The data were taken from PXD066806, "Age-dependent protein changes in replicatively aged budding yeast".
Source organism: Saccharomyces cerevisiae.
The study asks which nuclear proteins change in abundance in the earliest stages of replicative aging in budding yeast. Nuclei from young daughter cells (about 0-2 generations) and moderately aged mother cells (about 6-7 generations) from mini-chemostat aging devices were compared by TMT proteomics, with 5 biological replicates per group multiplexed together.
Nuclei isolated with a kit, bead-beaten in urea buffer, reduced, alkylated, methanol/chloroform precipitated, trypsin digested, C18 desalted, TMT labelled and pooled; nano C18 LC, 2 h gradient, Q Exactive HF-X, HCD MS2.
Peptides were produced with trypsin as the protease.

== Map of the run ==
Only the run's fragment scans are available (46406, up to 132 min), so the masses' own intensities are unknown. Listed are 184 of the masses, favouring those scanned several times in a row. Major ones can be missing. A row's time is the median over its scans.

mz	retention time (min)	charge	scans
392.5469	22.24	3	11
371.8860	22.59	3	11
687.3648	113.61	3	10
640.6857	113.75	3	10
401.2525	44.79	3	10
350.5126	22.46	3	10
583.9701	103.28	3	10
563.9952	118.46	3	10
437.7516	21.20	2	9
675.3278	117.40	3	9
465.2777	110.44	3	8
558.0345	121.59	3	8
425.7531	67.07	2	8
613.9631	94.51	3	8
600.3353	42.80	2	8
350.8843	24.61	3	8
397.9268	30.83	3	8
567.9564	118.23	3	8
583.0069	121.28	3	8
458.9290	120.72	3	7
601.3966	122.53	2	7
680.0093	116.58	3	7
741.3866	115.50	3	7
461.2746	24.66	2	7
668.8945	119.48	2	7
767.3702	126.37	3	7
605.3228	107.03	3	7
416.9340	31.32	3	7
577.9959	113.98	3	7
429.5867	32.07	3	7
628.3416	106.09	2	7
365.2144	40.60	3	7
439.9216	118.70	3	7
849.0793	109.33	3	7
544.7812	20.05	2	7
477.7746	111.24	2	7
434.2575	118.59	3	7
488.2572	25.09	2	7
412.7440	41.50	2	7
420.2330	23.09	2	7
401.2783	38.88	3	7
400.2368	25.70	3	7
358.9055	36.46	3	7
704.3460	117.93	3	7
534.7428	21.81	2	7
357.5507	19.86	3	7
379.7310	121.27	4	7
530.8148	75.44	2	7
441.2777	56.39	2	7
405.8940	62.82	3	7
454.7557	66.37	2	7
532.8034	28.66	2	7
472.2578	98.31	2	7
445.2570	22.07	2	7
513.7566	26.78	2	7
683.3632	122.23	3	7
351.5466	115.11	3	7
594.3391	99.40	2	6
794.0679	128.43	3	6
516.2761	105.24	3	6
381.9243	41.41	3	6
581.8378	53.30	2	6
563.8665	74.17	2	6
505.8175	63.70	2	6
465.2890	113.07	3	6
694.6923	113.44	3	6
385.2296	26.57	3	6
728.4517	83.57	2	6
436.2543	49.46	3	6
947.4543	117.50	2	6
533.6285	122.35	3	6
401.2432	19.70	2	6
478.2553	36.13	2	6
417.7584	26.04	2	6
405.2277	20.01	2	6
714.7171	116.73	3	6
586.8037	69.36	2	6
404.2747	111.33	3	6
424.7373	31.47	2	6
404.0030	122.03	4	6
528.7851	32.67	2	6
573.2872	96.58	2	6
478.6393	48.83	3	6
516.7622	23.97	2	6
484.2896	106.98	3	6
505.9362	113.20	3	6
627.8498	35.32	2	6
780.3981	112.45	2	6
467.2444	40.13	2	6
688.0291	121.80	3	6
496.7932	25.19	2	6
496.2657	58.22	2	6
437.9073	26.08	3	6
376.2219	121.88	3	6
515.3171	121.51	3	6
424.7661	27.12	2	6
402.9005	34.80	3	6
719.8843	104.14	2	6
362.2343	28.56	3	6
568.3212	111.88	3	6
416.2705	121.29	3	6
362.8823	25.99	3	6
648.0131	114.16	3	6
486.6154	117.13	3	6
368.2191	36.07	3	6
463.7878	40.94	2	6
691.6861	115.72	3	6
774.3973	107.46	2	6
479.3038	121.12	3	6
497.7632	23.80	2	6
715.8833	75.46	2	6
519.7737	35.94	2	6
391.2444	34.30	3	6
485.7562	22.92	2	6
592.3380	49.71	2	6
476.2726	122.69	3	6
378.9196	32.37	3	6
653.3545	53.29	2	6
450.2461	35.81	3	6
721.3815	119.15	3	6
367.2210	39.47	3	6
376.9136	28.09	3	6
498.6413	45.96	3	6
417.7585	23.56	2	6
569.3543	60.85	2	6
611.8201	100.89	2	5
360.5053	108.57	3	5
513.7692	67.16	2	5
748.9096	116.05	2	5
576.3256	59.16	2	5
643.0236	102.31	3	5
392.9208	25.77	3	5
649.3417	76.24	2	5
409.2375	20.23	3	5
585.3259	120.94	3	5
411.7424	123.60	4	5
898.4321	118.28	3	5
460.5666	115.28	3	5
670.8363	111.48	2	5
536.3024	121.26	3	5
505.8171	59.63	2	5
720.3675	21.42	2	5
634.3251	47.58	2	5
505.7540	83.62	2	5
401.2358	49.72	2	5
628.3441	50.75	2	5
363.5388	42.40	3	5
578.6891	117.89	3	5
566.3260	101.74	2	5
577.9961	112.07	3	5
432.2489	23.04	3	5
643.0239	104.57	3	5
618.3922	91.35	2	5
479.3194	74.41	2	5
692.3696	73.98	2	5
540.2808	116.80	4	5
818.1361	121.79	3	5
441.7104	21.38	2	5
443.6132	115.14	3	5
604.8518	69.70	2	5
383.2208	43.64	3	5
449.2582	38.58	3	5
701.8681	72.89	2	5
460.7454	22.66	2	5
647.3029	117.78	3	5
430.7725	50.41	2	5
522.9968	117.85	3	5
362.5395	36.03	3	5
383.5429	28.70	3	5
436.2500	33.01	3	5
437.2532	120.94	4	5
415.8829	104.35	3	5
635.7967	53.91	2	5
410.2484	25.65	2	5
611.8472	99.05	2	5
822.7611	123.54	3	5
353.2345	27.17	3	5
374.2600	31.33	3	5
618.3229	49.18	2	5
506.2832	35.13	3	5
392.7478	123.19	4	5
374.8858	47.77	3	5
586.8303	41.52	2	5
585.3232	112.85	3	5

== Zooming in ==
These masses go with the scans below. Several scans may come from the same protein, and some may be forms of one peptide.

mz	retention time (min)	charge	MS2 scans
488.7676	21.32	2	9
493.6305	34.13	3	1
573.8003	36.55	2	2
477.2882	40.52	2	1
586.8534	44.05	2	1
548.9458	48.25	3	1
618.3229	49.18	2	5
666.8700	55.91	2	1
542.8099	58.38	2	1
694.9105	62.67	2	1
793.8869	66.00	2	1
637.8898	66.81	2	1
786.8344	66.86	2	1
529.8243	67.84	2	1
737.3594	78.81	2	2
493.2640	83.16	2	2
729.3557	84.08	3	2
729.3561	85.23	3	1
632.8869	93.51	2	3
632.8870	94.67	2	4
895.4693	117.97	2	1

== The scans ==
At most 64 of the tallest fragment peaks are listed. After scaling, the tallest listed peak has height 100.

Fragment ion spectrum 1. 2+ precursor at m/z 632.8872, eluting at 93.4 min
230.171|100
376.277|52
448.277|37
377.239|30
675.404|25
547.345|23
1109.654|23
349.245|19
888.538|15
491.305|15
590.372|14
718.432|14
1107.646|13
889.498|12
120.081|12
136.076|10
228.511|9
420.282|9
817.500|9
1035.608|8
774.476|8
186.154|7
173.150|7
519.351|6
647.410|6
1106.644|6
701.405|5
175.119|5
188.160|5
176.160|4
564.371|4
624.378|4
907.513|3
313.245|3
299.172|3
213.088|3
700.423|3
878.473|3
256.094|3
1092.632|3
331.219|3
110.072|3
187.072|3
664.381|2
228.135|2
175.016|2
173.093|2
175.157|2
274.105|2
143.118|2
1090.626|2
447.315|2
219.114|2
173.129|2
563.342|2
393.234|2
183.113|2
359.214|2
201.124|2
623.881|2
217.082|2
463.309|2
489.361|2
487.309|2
Fragment annotation: 230.171 cleaved tag | 376.277 y1 | 448.277 b2 | 377.239 b1 | 675.404 b4 | 547.345 b3 | 349.245 a1 | 888.538 y6 | 491.305 y2 | 590.372 y3 | 718.432 y4 | 889.498 b6 | 120.081 Imm-F | 420.282 a2 | 817.500 y5 | 774.476 b5 | 519.351 a3 | 647.410 a4 | 701.405 y4-NH3 | 624.378 parent-NH3^2 | 299.172 internal AVQ | 700.423 y4-H2O | 228.135 internal VQ | 623.881 parent-H2O^2
ID: (+229.16)-FAVQVDK(+229.16)
Posterior probability: 0.99
Lower-ranked matches: nothing close
Protein: Large ribosomal subunit protein uL24B (RPL26B, P53221) (or a close relative)

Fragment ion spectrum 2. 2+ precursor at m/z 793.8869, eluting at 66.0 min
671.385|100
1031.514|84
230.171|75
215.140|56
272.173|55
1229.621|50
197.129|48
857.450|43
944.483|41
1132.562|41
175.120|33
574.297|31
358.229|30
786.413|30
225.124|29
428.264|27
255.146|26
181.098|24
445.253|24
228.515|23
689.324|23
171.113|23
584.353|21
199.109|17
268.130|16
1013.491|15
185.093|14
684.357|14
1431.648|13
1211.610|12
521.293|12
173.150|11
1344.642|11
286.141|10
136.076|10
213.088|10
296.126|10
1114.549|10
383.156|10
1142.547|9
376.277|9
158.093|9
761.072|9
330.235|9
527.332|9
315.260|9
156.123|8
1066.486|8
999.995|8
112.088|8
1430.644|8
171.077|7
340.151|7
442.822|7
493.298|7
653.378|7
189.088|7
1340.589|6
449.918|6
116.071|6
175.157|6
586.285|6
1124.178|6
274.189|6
Fragment annotation: 230.171 cleaved tag | 175.120 y1 | 574.297 y5 | 358.229 b1 | 445.253 y4 | 689.324 y6 | 684.357 b3 | 521.293 b2 | 136.076 Imm-Y | 158.093 y1-NH3 | 330.235 a1 | 1066.486 y9 | 112.088 Imm-R-NH3 | 493.298 a2 | 274.189 y2
ID: (+229.16)-QYYVDDEGNVR
Posterior probability: 0.99
Lower-ranked matches: nothing close
Protein: DNA replication fork-blocking protein FOB1 (FOB1, O13329)

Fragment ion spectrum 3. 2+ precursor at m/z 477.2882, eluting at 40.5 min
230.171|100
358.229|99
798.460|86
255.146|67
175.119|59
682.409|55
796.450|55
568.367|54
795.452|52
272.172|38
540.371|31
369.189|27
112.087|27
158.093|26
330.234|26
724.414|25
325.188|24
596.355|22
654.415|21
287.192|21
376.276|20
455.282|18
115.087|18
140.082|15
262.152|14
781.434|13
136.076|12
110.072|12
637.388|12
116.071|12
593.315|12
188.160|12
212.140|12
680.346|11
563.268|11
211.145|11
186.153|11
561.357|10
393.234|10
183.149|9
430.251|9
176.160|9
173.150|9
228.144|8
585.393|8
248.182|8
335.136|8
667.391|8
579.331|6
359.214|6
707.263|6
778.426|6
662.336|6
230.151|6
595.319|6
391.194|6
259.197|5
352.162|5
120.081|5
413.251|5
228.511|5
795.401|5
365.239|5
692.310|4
Fragment annotation: 230.171 cleaved tag | 358.229 b2 | 255.146 y2-NH3 | 175.119 y1 | 682.409 b5 | 568.367 b4 | 272.172 y2 | 540.371 a4 | 369.189 y3-NH3 | 112.087 Imm-R-NH3 | 158.093 y1-NH3 | 330.234 a2 | 325.188 internal PLN | 596.355 y5 | 654.415 a5 | 287.192 b1 | 455.282 b3 | 211.145 internal PL | 183.149 internal PL-CO | 667.391 y6 | 579.331 y5-NH3 | 259.197 a1
ID: (+229.16)-GAPLNPR
Posterior probability: 0.99
Lower-ranked matches: nothing close
Protein: Delta(24(24(1)))-sterol reductase ERG4 (ERG4, P25340)

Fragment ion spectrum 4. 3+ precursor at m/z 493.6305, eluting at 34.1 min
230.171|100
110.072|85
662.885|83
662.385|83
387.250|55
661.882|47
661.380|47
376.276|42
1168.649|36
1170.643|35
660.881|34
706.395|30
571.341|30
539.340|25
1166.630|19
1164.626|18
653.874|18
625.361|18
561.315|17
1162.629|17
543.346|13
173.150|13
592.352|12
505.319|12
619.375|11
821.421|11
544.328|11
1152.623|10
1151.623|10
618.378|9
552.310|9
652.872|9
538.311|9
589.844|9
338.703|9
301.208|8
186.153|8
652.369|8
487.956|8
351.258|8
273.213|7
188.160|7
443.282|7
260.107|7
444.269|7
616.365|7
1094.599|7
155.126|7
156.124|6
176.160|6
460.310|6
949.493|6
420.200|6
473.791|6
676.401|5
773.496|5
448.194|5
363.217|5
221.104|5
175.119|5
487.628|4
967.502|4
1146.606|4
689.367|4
Fragment annotation: 230.171 cleaved tag | 387.250 b3^2 | 376.276 y1 | 706.395 y4 | 592.352 y3 | 505.319 y2 | 821.421 y5 | 552.310 b6^2 | 589.844 y6^2 | 301.208 b1 | 487.956 parent-NH3^3 | 273.213 a1 | 444.269 b4^2 | 773.496 b3 | 487.628 parent-H2O^3 | 689.367 y4-NH3
ID: (+229.16)-AK(+229.16)DNSEK(+229.16)
Posterior probability: 0.99
Lower-ranked matches: nothing close
Protein: Delta(24(24(1)))-sterol reductase ERG4 (ERG4, P25340)

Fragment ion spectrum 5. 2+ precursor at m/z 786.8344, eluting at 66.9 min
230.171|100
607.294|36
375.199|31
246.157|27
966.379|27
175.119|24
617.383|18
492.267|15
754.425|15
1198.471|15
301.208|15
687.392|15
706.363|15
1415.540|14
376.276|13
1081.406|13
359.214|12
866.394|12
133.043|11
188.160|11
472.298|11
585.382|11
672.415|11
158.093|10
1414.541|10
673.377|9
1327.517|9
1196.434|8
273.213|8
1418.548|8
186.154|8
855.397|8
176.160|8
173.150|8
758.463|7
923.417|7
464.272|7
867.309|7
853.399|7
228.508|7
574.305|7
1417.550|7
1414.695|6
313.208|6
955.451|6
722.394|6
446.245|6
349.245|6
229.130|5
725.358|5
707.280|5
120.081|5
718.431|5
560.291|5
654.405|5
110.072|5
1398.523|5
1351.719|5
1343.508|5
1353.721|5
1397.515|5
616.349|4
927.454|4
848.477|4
Fragment annotation: 230.171 cleaved tag | 607.294 b3 | 375.199 y3 | 246.157 y2 | 966.379 y8 | 175.119 y1 | 492.267 b2 | 1198.471 b8 | 706.363 b4 | 1081.406 y9 | 866.394 b5 | 133.043 Imm-C(cam) | 158.093 y1-NH3 | 1327.517 b9 | 1196.434 y10 | 923.417 b6 | 464.272 a2 | 867.309 y7 | 349.245 a1 | 229.130 y2-NH3 | 707.280 y6 | 120.081 Imm-F
ID: (+229.16)-FDDVC(+57.02)GC(+57.02)DEAR
Posterior probability: 0.99
Lower-ranked matches: nothing close
Protein: Mitochondrial inner membrane i-AAA protease supercomplex subunit YME1 (YME1, P32795)

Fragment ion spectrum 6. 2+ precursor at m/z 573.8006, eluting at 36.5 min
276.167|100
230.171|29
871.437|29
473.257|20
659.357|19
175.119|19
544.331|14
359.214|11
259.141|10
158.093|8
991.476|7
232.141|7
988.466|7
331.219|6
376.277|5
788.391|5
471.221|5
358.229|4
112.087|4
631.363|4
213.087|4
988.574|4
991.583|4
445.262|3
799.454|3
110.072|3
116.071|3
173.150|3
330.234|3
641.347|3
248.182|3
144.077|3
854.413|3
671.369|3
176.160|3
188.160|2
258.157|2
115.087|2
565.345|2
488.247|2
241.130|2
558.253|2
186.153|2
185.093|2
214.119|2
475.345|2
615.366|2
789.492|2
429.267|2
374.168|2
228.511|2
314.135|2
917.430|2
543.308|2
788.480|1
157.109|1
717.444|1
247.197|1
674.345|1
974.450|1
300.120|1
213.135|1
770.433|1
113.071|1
Fragment annotation: 276.167 y2 | 230.171 cleaved tag | 871.437 b6 | 473.257 b2 | 659.357 b4 | 175.119 y1 | 544.331 a3 | 359.214 b1 | 259.141 y2-NH3 | 158.093 y1-NH3 | 331.219 a1 | 788.391 y7 | 471.221 y4-NH3 | 112.087 Imm-R-NH3 | 631.363 a4 | 213.087 internal PD | 445.262 a2 | 641.347 b4-H2O | 854.413 b6-NH3 | 258.157 y2-H2O | 488.247 y4 | 558.253 y5-NH3 | 185.093 internal SP | 214.119 internal NV | 374.168 y3-NH3 | 314.135 internal PDT | 157.109 y1-H2O | 674.345 y6 | 300.120 internal SPD
ID: (+229.16)-ENVSPDTR
Posterior probability: 0.95
Lower-ranked matches: nothing close
Protein: Ubiquinone biosynthesis protein COQ4, mitochondrial (COQ4, O13525)

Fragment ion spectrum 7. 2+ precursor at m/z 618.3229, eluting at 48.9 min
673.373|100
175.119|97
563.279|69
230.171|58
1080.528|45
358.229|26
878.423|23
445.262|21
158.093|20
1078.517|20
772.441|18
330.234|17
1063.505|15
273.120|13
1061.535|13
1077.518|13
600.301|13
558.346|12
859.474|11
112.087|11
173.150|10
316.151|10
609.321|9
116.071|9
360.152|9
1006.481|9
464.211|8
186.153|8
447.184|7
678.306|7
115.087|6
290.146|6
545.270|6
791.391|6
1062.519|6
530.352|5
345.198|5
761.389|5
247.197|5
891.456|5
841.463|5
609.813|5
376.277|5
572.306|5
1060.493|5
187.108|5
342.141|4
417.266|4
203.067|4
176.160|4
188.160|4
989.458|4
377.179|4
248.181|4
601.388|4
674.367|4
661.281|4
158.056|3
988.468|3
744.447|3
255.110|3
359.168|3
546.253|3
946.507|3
Fragment annotation: 673.373 b4 | 175.119 y1 | 563.279 y5 | 230.171 cleaved tag | 358.229 b1 | 878.423 y8 | 445.262 b2 | 158.093 y1-NH3 | 772.441 b5 | 330.234 a1 | 273.120 y2-NH3 | 1061.535 b8 | 558.346 b3 | 859.474 b6 | 112.087 Imm-R-NH3 | 316.151 internal SLD | 609.321 parent-H2O^2 | 360.152 y3-NH3 | 464.211 y4 | 447.184 y4-NH3 | 678.306 y6 | 290.146 y2 | 545.270 y5-H2O | 791.391 y7 | 530.352 a3 | 841.463 b6-H2O | 609.813 parent-NH3^2 | 187.108 internal VS | 417.266 a2 | 203.067 internal SD | 377.179 y3 | 661.281 y6-NH3 | 744.447 a5 | 359.168 y3-H2O | 546.253 y5-NH3 | 946.507 b7
ID: (+229.16)-QSLDVSSDR
Posterior probability: 0.99
Lower-ranked matches: nothing close
Protein: Large ribosomal subunit protein uL24B (RPL26B, P53221) (or a close relative)

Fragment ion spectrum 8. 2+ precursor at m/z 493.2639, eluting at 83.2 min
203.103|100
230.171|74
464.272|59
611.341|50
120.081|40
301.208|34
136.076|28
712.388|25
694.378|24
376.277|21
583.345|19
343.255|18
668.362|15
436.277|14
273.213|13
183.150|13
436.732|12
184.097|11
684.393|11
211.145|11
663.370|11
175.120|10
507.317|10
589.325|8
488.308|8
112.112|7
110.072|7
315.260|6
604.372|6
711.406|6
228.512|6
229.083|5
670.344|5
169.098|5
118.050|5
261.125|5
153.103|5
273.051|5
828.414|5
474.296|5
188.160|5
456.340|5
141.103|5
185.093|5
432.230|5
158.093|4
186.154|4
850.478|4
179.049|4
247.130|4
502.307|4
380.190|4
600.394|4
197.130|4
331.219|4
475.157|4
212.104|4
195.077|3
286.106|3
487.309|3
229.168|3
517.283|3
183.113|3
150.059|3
Fragment annotation: 203.103 y2 | 230.171 cleaved tag | 464.272 b2 | 611.341 b3 | 120.081 Imm-F | 301.208 b1 | 136.076 Imm-Y | 712.388 b4 | 694.378 b4-H2O | 583.345 a3 | 436.277 a2 | 273.213 a1 | 684.393 a4 | 169.098 internal AP | 141.103 internal AP-CO | 185.093 y2-H2O
ID: (+229.16)-AYFTAPS
Posterior probability: 0.90
Lower-ranked matches: nothing close
Protein: Large ribosomal subunit protein uL24B (RPL26B, P53221) (or a close relative)

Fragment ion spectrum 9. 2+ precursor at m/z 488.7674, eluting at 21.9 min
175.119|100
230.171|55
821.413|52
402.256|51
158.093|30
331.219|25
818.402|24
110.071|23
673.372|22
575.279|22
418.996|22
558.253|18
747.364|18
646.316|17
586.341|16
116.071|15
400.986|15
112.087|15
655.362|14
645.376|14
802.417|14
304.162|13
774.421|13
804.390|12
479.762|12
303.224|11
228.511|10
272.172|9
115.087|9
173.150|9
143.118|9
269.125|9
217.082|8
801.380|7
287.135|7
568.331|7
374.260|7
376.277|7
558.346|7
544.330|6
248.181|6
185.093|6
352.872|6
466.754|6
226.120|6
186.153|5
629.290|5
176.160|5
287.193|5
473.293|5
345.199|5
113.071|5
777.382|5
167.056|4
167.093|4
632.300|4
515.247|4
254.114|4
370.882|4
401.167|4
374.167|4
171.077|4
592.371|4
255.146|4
Fragment annotation: 175.119 y1 | 230.171 cleaved tag | 402.256 b2 | 158.093 y1-NH3 | 331.219 b1 | 673.372 b5 | 575.279 y5 | 558.253 y5-NH3 | 646.316 y6 | 586.341 b4 | 112.087 Imm-R-NH3 | 655.362 b5-H2O | 645.376 a5 | 802.417 b6 | 304.162 y2 | 774.421 a6 | 479.762 parent-H2O^2 | 303.224 a1 | 217.082 internal SE | 287.135 y2-NH3 | 568.331 b4-H2O | 374.260 a2 | 558.346 a4 | 185.093 internal PS | 629.290 y6-NH3 | 401.167 internal PSSE | 374.167 y3-NH3
ID: (+229.16)-TAPSSER
Posterior probability: 0.95
Lower-ranked matches: nothing close
Protein: Large ribosomal subunit protein uL24B (RPL26B, P53221)

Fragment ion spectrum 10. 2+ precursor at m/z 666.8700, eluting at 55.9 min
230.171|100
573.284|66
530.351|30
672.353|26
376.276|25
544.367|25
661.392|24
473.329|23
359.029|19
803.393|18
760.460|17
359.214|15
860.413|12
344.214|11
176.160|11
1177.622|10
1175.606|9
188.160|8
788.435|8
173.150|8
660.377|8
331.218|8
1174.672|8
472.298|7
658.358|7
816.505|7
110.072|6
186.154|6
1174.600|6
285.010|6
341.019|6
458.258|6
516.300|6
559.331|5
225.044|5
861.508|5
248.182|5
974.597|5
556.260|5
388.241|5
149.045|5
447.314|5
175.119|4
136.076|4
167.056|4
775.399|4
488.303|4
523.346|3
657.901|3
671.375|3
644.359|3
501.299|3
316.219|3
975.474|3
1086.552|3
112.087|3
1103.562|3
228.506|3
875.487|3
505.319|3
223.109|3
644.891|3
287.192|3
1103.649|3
Fragment annotation: 230.171 cleaved tag | 573.284 b3 | 530.351 y3 | 672.353 b4 | 376.276 y1 | 661.392 y4 | 473.329 y2 | 803.393 b5 | 760.460 y5 | 860.413 b6 | 344.214 b1 | 658.358 parent-NH3^2 | 458.258 b2 | 556.260 b3-NH3 | 775.399 a5 | 644.359 y4-NH3 | 316.219 a1 | 875.487 y6
ID: (+229.16)-NNDVMGPK(+229.16)
Posterior probability: 0.99
Lower-ranked matches: nothing close
Protein: DER1-like family member protein 1 (DFM1, Q12743)

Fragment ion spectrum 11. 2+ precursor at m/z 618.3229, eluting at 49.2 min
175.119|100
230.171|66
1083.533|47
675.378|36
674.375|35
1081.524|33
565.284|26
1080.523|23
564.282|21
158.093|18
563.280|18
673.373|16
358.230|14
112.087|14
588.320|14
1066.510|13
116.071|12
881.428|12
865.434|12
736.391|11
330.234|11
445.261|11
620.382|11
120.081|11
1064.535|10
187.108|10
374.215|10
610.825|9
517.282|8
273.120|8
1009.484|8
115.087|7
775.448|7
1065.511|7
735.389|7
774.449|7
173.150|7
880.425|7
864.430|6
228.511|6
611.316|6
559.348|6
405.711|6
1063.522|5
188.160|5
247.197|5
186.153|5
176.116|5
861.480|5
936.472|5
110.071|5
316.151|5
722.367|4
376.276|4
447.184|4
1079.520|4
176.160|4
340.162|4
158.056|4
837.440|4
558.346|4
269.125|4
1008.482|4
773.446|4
Same precursor as scan 7 and at about the same time. Shared peaks include scan 7's b1, b2, b3, b4, y1 and y5.
Fragment annotation: 175.119 y1 | 230.171 cleaved tag | 158.093 y1-NH3 | 563.280 y5 | 673.373 b4 | 358.230 b1 | 112.087 Imm-R-NH3 | 330.234 a1 | 445.261 b2 | 273.120 y2-NH3 | 316.151 internal SLD | 447.184 y4-NH3 | 558.346 b3
ID: (+229.16)-QSLDVSSDR
Posterior probability: 0.95
Lower-ranked matches: nothing close
Protein: Large ribosomal subunit protein uL24B (RPL26B, P53221) (or a close relative)

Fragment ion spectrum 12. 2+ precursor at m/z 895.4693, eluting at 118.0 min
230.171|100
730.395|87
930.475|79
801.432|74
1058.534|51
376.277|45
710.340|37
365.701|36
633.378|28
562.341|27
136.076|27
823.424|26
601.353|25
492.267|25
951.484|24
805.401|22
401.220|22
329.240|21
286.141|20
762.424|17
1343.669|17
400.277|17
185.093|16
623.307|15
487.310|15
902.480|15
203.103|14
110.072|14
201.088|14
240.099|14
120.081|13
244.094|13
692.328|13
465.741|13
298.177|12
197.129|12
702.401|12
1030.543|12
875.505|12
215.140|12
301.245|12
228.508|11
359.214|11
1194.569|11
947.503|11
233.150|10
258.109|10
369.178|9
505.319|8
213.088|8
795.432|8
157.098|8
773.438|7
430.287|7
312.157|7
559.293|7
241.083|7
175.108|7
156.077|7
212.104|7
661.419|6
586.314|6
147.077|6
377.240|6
Fragment annotation: 230.171 cleaved tag | 730.395 b5 | 930.475 b7 | 801.432 b6 | 1058.534 b8 | 601.353 b4 | 329.240 b1 | 286.141 internal LGD | 1343.669 b11 | 400.277 b2 | 487.310 b3 | 902.480 a7 | 702.401 a5 | 1030.543 a8 | 215.140 y2-H2O | 301.245 a1 | 233.150 y2 | 773.438 a6
ID: (+229.16)-VASNEAEQLGDLTTL
Posterior probability: 0.99
Lower-ranked matches: nothing close
Protein: Acetyl-coenzyme A synthetase 2 (ACS2, P52910)

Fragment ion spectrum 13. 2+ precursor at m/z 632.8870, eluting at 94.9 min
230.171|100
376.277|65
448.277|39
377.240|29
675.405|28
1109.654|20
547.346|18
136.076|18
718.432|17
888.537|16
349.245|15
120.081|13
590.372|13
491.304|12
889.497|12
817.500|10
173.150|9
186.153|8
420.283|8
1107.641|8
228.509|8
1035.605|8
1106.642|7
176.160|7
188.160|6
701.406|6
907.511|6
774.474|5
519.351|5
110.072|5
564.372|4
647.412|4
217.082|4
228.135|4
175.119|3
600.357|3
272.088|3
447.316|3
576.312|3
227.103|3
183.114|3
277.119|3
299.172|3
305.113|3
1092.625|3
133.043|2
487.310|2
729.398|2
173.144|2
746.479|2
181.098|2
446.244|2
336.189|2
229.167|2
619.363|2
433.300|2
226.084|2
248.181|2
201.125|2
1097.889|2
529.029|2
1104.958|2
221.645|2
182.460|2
Same precursor as scan 1, but 2 min later. Shared peaks include that scan's b5, b6, y1, y2, y3, y4, y5 and y6.
Fragment annotation: 230.171 cleaved tag | 376.277 y1 | 448.277 b2 | 377.240 b1 | 675.405 b4 | 547.346 b3 | 718.432 y4 | 888.537 y6 | 349.245 a1 | 120.081 Imm-F | 590.372 y3 | 491.304 y2 | 889.497 b6 | 817.500 y5 | 420.283 a2 | 701.406 y4-NH3 | 774.474 b5 | 519.351 a3 | 647.412 a4 | 228.135 internal VQ | 299.172 internal AVQ | 746.479 a5
ID: (+229.16)-FAVQVDK(+229.16)
Posterior probability: 0.99
Lower-ranked matches: nothing close
Protein: Large ribosomal subunit protein uL24B (RPL26B, P53221) (or a close relative)

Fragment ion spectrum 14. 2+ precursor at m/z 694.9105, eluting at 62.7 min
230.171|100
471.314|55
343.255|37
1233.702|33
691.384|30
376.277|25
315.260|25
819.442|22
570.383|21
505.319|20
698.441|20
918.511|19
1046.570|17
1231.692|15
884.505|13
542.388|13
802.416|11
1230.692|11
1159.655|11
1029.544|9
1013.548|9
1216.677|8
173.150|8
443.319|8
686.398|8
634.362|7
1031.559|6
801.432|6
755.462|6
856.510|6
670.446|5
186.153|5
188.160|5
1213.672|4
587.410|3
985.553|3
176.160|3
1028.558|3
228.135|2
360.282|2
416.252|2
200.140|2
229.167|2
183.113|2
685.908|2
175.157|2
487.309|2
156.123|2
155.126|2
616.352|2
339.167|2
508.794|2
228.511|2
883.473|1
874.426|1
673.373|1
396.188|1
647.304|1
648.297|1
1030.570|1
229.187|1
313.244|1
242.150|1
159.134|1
Fragment annotation: 230.171 cleaved tag | 471.314 b2 | 343.255 b1 | 691.384 y4 | 376.277 y1 | 315.260 a1 | 819.442 y5 | 570.383 b3 | 505.319 y2 | 698.441 b4 | 918.511 y6 | 1046.570 y7 | 884.505 b6 | 542.388 a3 | 802.416 y5-NH3 | 1029.544 y7-NH3 | 1013.548 b7 | 443.319 a2 | 686.398 parent-NH3^2 | 634.362 y3 | 801.432 y5-H2O | 755.462 b5 | 856.510 a6 | 670.446 a4 | 985.553 a7 | 1028.558 y7-H2O | 228.135 internal QV | 200.140 internal QV-CO | 685.908 parent-H2O^2 | 487.309 y2-H2O | 616.352 y3-H2O | 673.373 y4-H2O
ID: (+229.16)-LQVQGEEK(+229.16)
Posterior probability: 0.99
Lower-ranked matches: nothing close
Protein: Delta(24(24(1)))-sterol reductase ERG4 (ERG4, P25340)

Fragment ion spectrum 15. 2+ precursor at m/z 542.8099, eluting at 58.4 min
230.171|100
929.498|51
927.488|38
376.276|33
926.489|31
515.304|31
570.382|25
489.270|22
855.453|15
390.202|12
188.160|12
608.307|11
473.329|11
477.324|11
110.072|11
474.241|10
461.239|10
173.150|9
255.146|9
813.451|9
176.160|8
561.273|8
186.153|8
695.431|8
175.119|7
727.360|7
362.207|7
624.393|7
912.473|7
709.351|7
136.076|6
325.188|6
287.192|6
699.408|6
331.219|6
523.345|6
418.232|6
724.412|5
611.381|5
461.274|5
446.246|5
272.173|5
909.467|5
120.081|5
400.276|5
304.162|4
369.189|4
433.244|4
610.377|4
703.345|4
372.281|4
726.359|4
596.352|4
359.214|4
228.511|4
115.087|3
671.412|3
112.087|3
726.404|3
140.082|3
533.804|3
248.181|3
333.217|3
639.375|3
Relative to scan 3, the neutral mass is about 131.04 Da heavier. The peaks in common include that scan's y1, y2 and y5. Shifted by that mass: scan 3's b1 to 418.232 (b2 here), b2 to 489.270 (b3 here), b4 to 699.408 (b5 here), b5 to 813.451 (b6 here).
Fragment annotation: 230.171 cleaved tag | 489.270 b3 | 255.146 y2-NH3 | 813.451 b6 | 175.119 y1 | 699.408 b5 | 418.232 b2 | 724.412 y7 | 461.274 a3 | 272.173 y2 | 369.189 y3-NH3 | 596.352 y5 | 671.412 a5 | 112.087 Imm-R-NH3 | 533.804 parent-H2O^2 | 333.217 a1
ID: (+229.16)-MGAPLNPR
Posterior probability: 0.80
Lower-ranked matches: something unlisted (0.20)
Protein: Delta(24(24(1)))-sterol reductase ERG4 (ERG4, P25340), if the peptide is right

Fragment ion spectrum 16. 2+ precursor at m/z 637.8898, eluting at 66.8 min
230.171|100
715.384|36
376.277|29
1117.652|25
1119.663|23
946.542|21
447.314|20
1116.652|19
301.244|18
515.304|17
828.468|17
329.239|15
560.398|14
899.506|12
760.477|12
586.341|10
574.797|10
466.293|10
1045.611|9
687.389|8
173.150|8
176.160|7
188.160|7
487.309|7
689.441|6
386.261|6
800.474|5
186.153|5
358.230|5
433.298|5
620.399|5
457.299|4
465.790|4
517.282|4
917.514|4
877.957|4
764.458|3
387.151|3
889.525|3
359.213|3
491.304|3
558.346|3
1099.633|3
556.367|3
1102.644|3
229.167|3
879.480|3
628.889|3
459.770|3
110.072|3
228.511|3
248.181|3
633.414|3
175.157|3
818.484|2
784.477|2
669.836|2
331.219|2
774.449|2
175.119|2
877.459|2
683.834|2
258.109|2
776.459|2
Fragment annotation: 230.171 cleaved tag | 715.384 b5 | 376.277 y1 | 946.542 y7 | 447.314 y2 | 301.244 a1 | 515.304 b3 | 828.468 b6 | 329.239 b1 | 560.398 y3 | 899.506 b7 | 760.477 y5 | 586.341 b4 | 687.389 a5 | 487.309 a3 | 689.441 y4 | 386.261 b2 | 800.474 a6 | 387.151 internal GEAE | 889.525 y6 | 558.346 a4 | 628.889 parent-H2O^2 | 258.109 internal GEA
ID: (+229.16)-VGEAEIAK(+229.16)
Posterior probability: 0.99
Lower-ranked matches: nothing close
Protein: Acetyl-coenzyme A synthetase 2 (ACS2, P52910)

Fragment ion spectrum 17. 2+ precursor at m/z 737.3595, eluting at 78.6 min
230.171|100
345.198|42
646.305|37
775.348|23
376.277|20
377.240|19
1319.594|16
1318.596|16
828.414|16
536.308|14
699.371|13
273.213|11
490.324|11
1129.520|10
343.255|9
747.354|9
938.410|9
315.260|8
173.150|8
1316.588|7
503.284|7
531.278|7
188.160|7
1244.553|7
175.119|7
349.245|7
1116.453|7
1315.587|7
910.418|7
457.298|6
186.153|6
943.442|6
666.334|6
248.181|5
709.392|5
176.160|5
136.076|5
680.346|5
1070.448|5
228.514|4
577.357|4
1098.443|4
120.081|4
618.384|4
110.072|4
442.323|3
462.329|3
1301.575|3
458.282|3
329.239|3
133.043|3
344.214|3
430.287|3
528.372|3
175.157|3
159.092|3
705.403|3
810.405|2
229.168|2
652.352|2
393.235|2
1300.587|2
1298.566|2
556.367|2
Fragment annotation: 230.171 cleaved tag | 345.198 b1 | 646.305 b3 | 775.348 b4 | 376.277 y1 | 828.414 y4 | 536.308 y2 | 699.371 y3 | 1129.520 y6 | 747.354 a4 | 938.410 b5 | 503.284 a2 | 531.278 b2 | 910.418 a5 | 943.442 y5 | 136.076 Imm-Y | 1070.448 a6 | 1098.443 b6 | 133.043 Imm-C(cam) | 159.092 Imm-W | 810.405 y4-H2O
ID: (+229.16)-DWDEYC(+57.02)K(+229.16)
Posterior probability: 0.99
Lower-ranked matches: nothing close
Protein: Delta(24(24(1)))-sterol reductase ERG4 (ERG4, P25340)

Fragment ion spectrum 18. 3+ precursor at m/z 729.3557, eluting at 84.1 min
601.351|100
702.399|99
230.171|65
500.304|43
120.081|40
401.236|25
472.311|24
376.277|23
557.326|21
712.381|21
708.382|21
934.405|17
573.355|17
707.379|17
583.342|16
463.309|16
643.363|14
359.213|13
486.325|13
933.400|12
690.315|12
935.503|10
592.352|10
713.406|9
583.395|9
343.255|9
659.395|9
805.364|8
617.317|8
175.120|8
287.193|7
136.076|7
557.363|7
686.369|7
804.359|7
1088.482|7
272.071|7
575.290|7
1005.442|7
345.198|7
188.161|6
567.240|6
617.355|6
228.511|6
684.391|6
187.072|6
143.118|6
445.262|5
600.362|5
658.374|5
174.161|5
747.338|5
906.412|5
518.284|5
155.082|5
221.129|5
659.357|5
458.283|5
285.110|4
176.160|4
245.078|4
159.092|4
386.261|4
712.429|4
Fragment annotation: 230.171 cleaved tag | 120.081 Imm-F | 376.277 y1 | 707.379 y4 | 463.309 y2 | 933.400 b7 | 690.315 b4 | 592.352 y3 | 804.359 b6 | 575.290 b3 | 345.198 b1 | 747.338 b5
ID: (+229.16)-DTEN(+0.98)GGEATFGGIDESK(+229.16)
Posterior probability: 0.99
Lower-ranked matches: nothing close
Protein: Saccharopepsin (PEP4, P07267)

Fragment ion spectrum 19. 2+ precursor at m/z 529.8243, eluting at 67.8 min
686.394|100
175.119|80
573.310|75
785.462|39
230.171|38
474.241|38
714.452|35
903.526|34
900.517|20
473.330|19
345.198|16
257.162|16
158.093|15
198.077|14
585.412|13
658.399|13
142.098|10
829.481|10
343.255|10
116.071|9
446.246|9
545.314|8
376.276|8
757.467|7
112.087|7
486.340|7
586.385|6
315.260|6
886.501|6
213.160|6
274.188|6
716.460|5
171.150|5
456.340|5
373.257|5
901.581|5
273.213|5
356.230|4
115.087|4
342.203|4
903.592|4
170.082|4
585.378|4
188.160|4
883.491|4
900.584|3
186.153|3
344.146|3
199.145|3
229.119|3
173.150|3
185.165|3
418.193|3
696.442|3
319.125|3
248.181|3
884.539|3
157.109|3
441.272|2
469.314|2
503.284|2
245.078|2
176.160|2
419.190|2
Fragment annotation: 686.394 b4 | 175.119 y1 | 573.310 b3 | 785.462 b5 | 230.171 cleaved tag | 474.241 b2 | 714.452 y6 | 345.198 b1 | 257.162 y2-NH3 | 158.093 y1-NH3 | 585.412 y5 | 658.399 a4 | 446.246 a2 | 545.314 a3 | 757.467 a5 | 112.087 Imm-R-NH3 | 486.340 y4 | 213.160 internal VL | 274.188 y2 | 171.150 internal VV-CO | 373.257 y3 | 356.230 y3-NH3 | 342.203 internal EVL | 199.145 internal VV | 229.119 internal EV | 185.165 internal VL-CO | 696.442 y6-H2O | 884.539 b6 | 157.109 y1-H2O | 441.272 internal EVLV | 469.314 y4-NH3
ID: (+229.16)-DEVLVVR
Posterior probability: 0.99
Lower-ranked matches: nothing close
Protein: Large ribosomal subunit protein uL24B (RPL26B, P53221) (or a close relative)

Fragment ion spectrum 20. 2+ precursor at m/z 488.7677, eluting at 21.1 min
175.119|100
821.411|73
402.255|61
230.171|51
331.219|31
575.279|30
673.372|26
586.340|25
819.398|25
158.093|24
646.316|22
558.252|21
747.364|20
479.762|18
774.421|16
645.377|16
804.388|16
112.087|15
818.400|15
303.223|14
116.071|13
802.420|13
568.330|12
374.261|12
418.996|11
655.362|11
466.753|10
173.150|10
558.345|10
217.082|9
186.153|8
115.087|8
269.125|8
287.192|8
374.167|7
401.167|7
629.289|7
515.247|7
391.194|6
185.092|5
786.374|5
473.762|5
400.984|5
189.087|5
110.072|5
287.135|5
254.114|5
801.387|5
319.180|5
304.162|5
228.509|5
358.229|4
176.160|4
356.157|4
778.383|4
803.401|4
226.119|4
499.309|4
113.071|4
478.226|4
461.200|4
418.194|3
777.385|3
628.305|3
Same precursor as scan 9. Shared peaks include that scan's b2, b4, b5, b6, y1, y2, y5 and y6.
Fragment annotation: 175.119 y1 | 402.255 b2 | 230.171 cleaved tag | 331.219 b1 | 575.279 y5 | 673.372 b5 | 586.340 b4 | 158.093 y1-NH3 | 646.316 y6 | 558.252 y5-NH3 | 479.762 parent-H2O^2 | 774.421 a6 | 645.377 a5 | 112.087 Imm-R-NH3 | 303.223 a1 | 802.420 b6 | 568.330 b4-H2O | 374.261 a2 | 655.362 b5-H2O | 558.345 a4 | 217.082 internal SE | 374.167 y3-NH3 | 401.167 internal PSSE | 629.289 y6-NH3 | 391.194 y3 | 185.092 internal PS | 189.087 internal SE-CO | 287.135 y2-NH3 | 304.162 y2 | 499.309 b3 | 478.226 y4 | 461.200 y4-NH3 | 628.305 y6-H2O
ID: (+229.16)-TAPSSER
Posterior probability: 0.99
Lower-ranked matches: nothing close
Protein: Large ribosomal subunit protein uL24B (RPL26B, P53221)

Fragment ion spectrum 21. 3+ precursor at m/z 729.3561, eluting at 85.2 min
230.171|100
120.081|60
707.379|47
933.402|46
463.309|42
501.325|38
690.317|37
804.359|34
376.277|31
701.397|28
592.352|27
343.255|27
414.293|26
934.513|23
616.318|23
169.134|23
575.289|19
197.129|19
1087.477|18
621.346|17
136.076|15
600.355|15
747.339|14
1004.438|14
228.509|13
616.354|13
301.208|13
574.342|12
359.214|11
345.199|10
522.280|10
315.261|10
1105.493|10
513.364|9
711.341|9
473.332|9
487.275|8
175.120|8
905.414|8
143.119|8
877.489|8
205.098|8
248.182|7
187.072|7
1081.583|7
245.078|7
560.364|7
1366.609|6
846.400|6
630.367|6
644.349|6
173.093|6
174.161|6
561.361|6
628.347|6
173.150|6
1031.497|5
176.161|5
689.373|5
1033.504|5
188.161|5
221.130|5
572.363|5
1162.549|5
The same precursor as scan 18. The peaks in common include that scan's b4, b5, b6, b7, y1, y2, y3 and y4.
Fragment annotation: 230.171 cleaved tag | 120.081 Imm-F | 707.379 y4 | 933.402 b7 | 463.309 y2 | 690.317 b4 | 804.359 b6 | 376.277 y1 | 592.352 y3 | 934.513 y7 | 575.289 b3 | 1087.477 b9-H2O | 747.339 b5 | 1004.438 b8 | 574.342 y3-H2O | 345.199 b1 | 1105.493 b9 | 905.414 a7 | 877.489 y6 | 205.098 internal FG | 187.072 internal GE | 1081.583 y8 | 245.078 internal EN(+0.98) | 1366.609 b12 | 173.093 internal AT | 689.373 y4-H2O
ID: (+229.16)-DTEN(+0.98)GGEATFGGIDESK(+229.16)
Posterior probability: 0.99
Lower-ranked matches: nothing close
Protein: Saccharopepsin (PEP4, P07267)

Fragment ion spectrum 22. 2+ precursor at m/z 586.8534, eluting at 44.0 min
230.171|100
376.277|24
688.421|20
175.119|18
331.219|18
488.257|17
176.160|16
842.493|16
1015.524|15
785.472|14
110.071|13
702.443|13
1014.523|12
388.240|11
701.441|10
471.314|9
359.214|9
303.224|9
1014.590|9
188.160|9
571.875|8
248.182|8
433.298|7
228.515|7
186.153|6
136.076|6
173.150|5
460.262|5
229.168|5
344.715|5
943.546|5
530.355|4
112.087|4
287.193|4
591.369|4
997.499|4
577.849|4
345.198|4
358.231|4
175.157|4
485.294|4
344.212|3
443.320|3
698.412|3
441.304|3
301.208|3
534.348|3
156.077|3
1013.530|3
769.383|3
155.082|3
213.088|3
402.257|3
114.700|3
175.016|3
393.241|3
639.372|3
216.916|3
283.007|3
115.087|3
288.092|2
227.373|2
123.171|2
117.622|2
Fragment annotation: 230.171 cleaved tag | 376.277 y1 | 688.421 y5 | 331.219 b1 | 842.493 y7 | 785.472 y6 | 388.240 b2 | 303.224 a1 | 433.298 y2 | 344.715 y5^2 | 591.369 y4 | 577.849 parent-H2O^2 | 485.294 b3 | 534.348 y3 | 393.241 y6^2 | 639.372 b5
ID: (+229.16)-TGPPGTGK(+229.16)
Posterior probability: 0.99
Lower-ranked matches: nothing close
Protein: Mitochondrial inner membrane i-AAA protease supercomplex subunit YME1 (YME1, P32795) (or a close relative)

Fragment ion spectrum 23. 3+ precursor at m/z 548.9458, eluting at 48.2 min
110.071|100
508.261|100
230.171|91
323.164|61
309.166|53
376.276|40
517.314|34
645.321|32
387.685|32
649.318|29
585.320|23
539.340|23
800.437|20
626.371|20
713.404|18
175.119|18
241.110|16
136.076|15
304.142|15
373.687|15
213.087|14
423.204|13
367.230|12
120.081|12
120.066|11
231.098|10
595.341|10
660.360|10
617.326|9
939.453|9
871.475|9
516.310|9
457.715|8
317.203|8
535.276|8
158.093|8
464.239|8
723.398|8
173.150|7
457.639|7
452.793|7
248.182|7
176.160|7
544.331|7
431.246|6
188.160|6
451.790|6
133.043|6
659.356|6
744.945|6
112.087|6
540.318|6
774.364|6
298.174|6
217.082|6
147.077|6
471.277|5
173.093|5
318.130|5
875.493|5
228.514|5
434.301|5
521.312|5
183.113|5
Fragment annotation: 110.071 Imm-H | 508.261 b2 | 230.171 cleaved tag | 323.164 b3^2 | 376.276 y1 | 645.321 b3 | 387.685 b4^2 | 539.340 y2 | 800.437 y5 | 626.371 y3 | 713.404 y4 | 136.076 Imm-Y | 423.204 b5^2 | 617.326 a3 | 871.475 y6 | 457.715 b6-H2O^2 | 774.364 b4
ID: (+229.16)-YDHEASSSYK(+229.16)
Posterior probability: 0.99
Lower-ranked matches: nothing close
Protein: Saccharopepsin (PEP4, P07267)

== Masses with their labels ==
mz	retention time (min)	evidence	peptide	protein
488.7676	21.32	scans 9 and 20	(+229.16)-TAPSSER	RPL26B
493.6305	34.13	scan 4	(+229.16)-AK(+229.16)DNSEK(+229.16)	ERG4
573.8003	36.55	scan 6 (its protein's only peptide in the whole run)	(+229.16)-ENVSPDTR	COQ4 (rests on one peptide)
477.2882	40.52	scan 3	(+229.16)-GAPLNPR	ERG4
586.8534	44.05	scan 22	(+229.16)-TGPPGTGK(+229.16)	YME1 (or a close relative)
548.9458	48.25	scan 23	(+229.16)-YDHEASSSYK(+229.16)	PEP4
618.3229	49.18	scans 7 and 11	(+229.16)-QSLDVSSDR	RPL26B (or a close relative)
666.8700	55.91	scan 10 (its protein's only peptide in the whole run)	(+229.16)-NNDVMGPK(+229.16)	DFM1 (rests on one peptide)
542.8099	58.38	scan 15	(+229.16)-MGAPLNPR (uncertain)	ERG4, if the peptide is right
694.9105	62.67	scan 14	(+229.16)-LQVQGEEK(+229.16)	ERG4
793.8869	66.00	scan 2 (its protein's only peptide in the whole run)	(+229.16)-QYYVDDEGNVR	FOB1 (rests on one peptide)
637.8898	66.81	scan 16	(+229.16)-VGEAEIAK(+229.16)	ACS2
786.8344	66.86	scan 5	(+229.16)-FDDVC(+57.02)GC(+57.02)DEAR	YME1
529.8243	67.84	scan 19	(+229.16)-DEVLVVR	RPL26B (or a close relative)
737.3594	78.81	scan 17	(+229.16)-DWDEYC(+57.02)K(+229.16)	ERG4
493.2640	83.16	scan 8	(+229.16)-AYFTAPS	RPL26B (or a close relative)
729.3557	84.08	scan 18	(+229.16)-DTEN(+0.98)GGEATFGGIDESK(+229.16)	PEP4
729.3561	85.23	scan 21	(+229.16)-DTEN(+0.98)GGEATFGGIDESK(+229.16)	PEP4
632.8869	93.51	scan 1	(+229.16)-FAVQVDK(+229.16)	RPL26B (or a close relative)
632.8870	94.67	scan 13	(+229.16)-FAVQVDK(+229.16)	RPL26B (or a close relative)
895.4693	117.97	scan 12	(+229.16)-VASNEAEQLGDLTTL	ACS2

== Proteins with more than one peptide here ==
- Scans 1, 7, 8, 9, 11, 13, 19 and 20: 5 peptides of Large ribosomal subunit protein uL24B (RPL26B, P53221). These scans cover residues 4-12, 18-27, 54-60 and 78-84 of its 127 residues. 4 of the peptides could also come from a close relative.
- Scans 3, 4, 14 and 17: 4 peptides of Delta(24(24(1)))-sterol reductase ERG4 (ERG4, P25340). These scans cover residues 2-16, 215-221 and 456-462 of its 473 residues. Scan 15 may belong here too.
- Scans 5 and 22: 2 peptides of Mitochondrial inner membrane i-AAA protease supercomplex subunit YME1 (YME1, P32795). These scans cover residues 280-290 and 320-327 of its 747 residues. 1 of the peptides could also come from a close relative.
- Scans 12 and 16: 2 peptides of Acetyl-coenzyme A synthetase 2 (ACS2, P52910). These scans cover residues 381-388 and 646-660 of its 683 residues.
- Scans 18, 21 and 23: 2 peptides of Saccharopepsin (PEP4, P07267). These scans cover residues 133-142 and 238-254 of its 405 residues.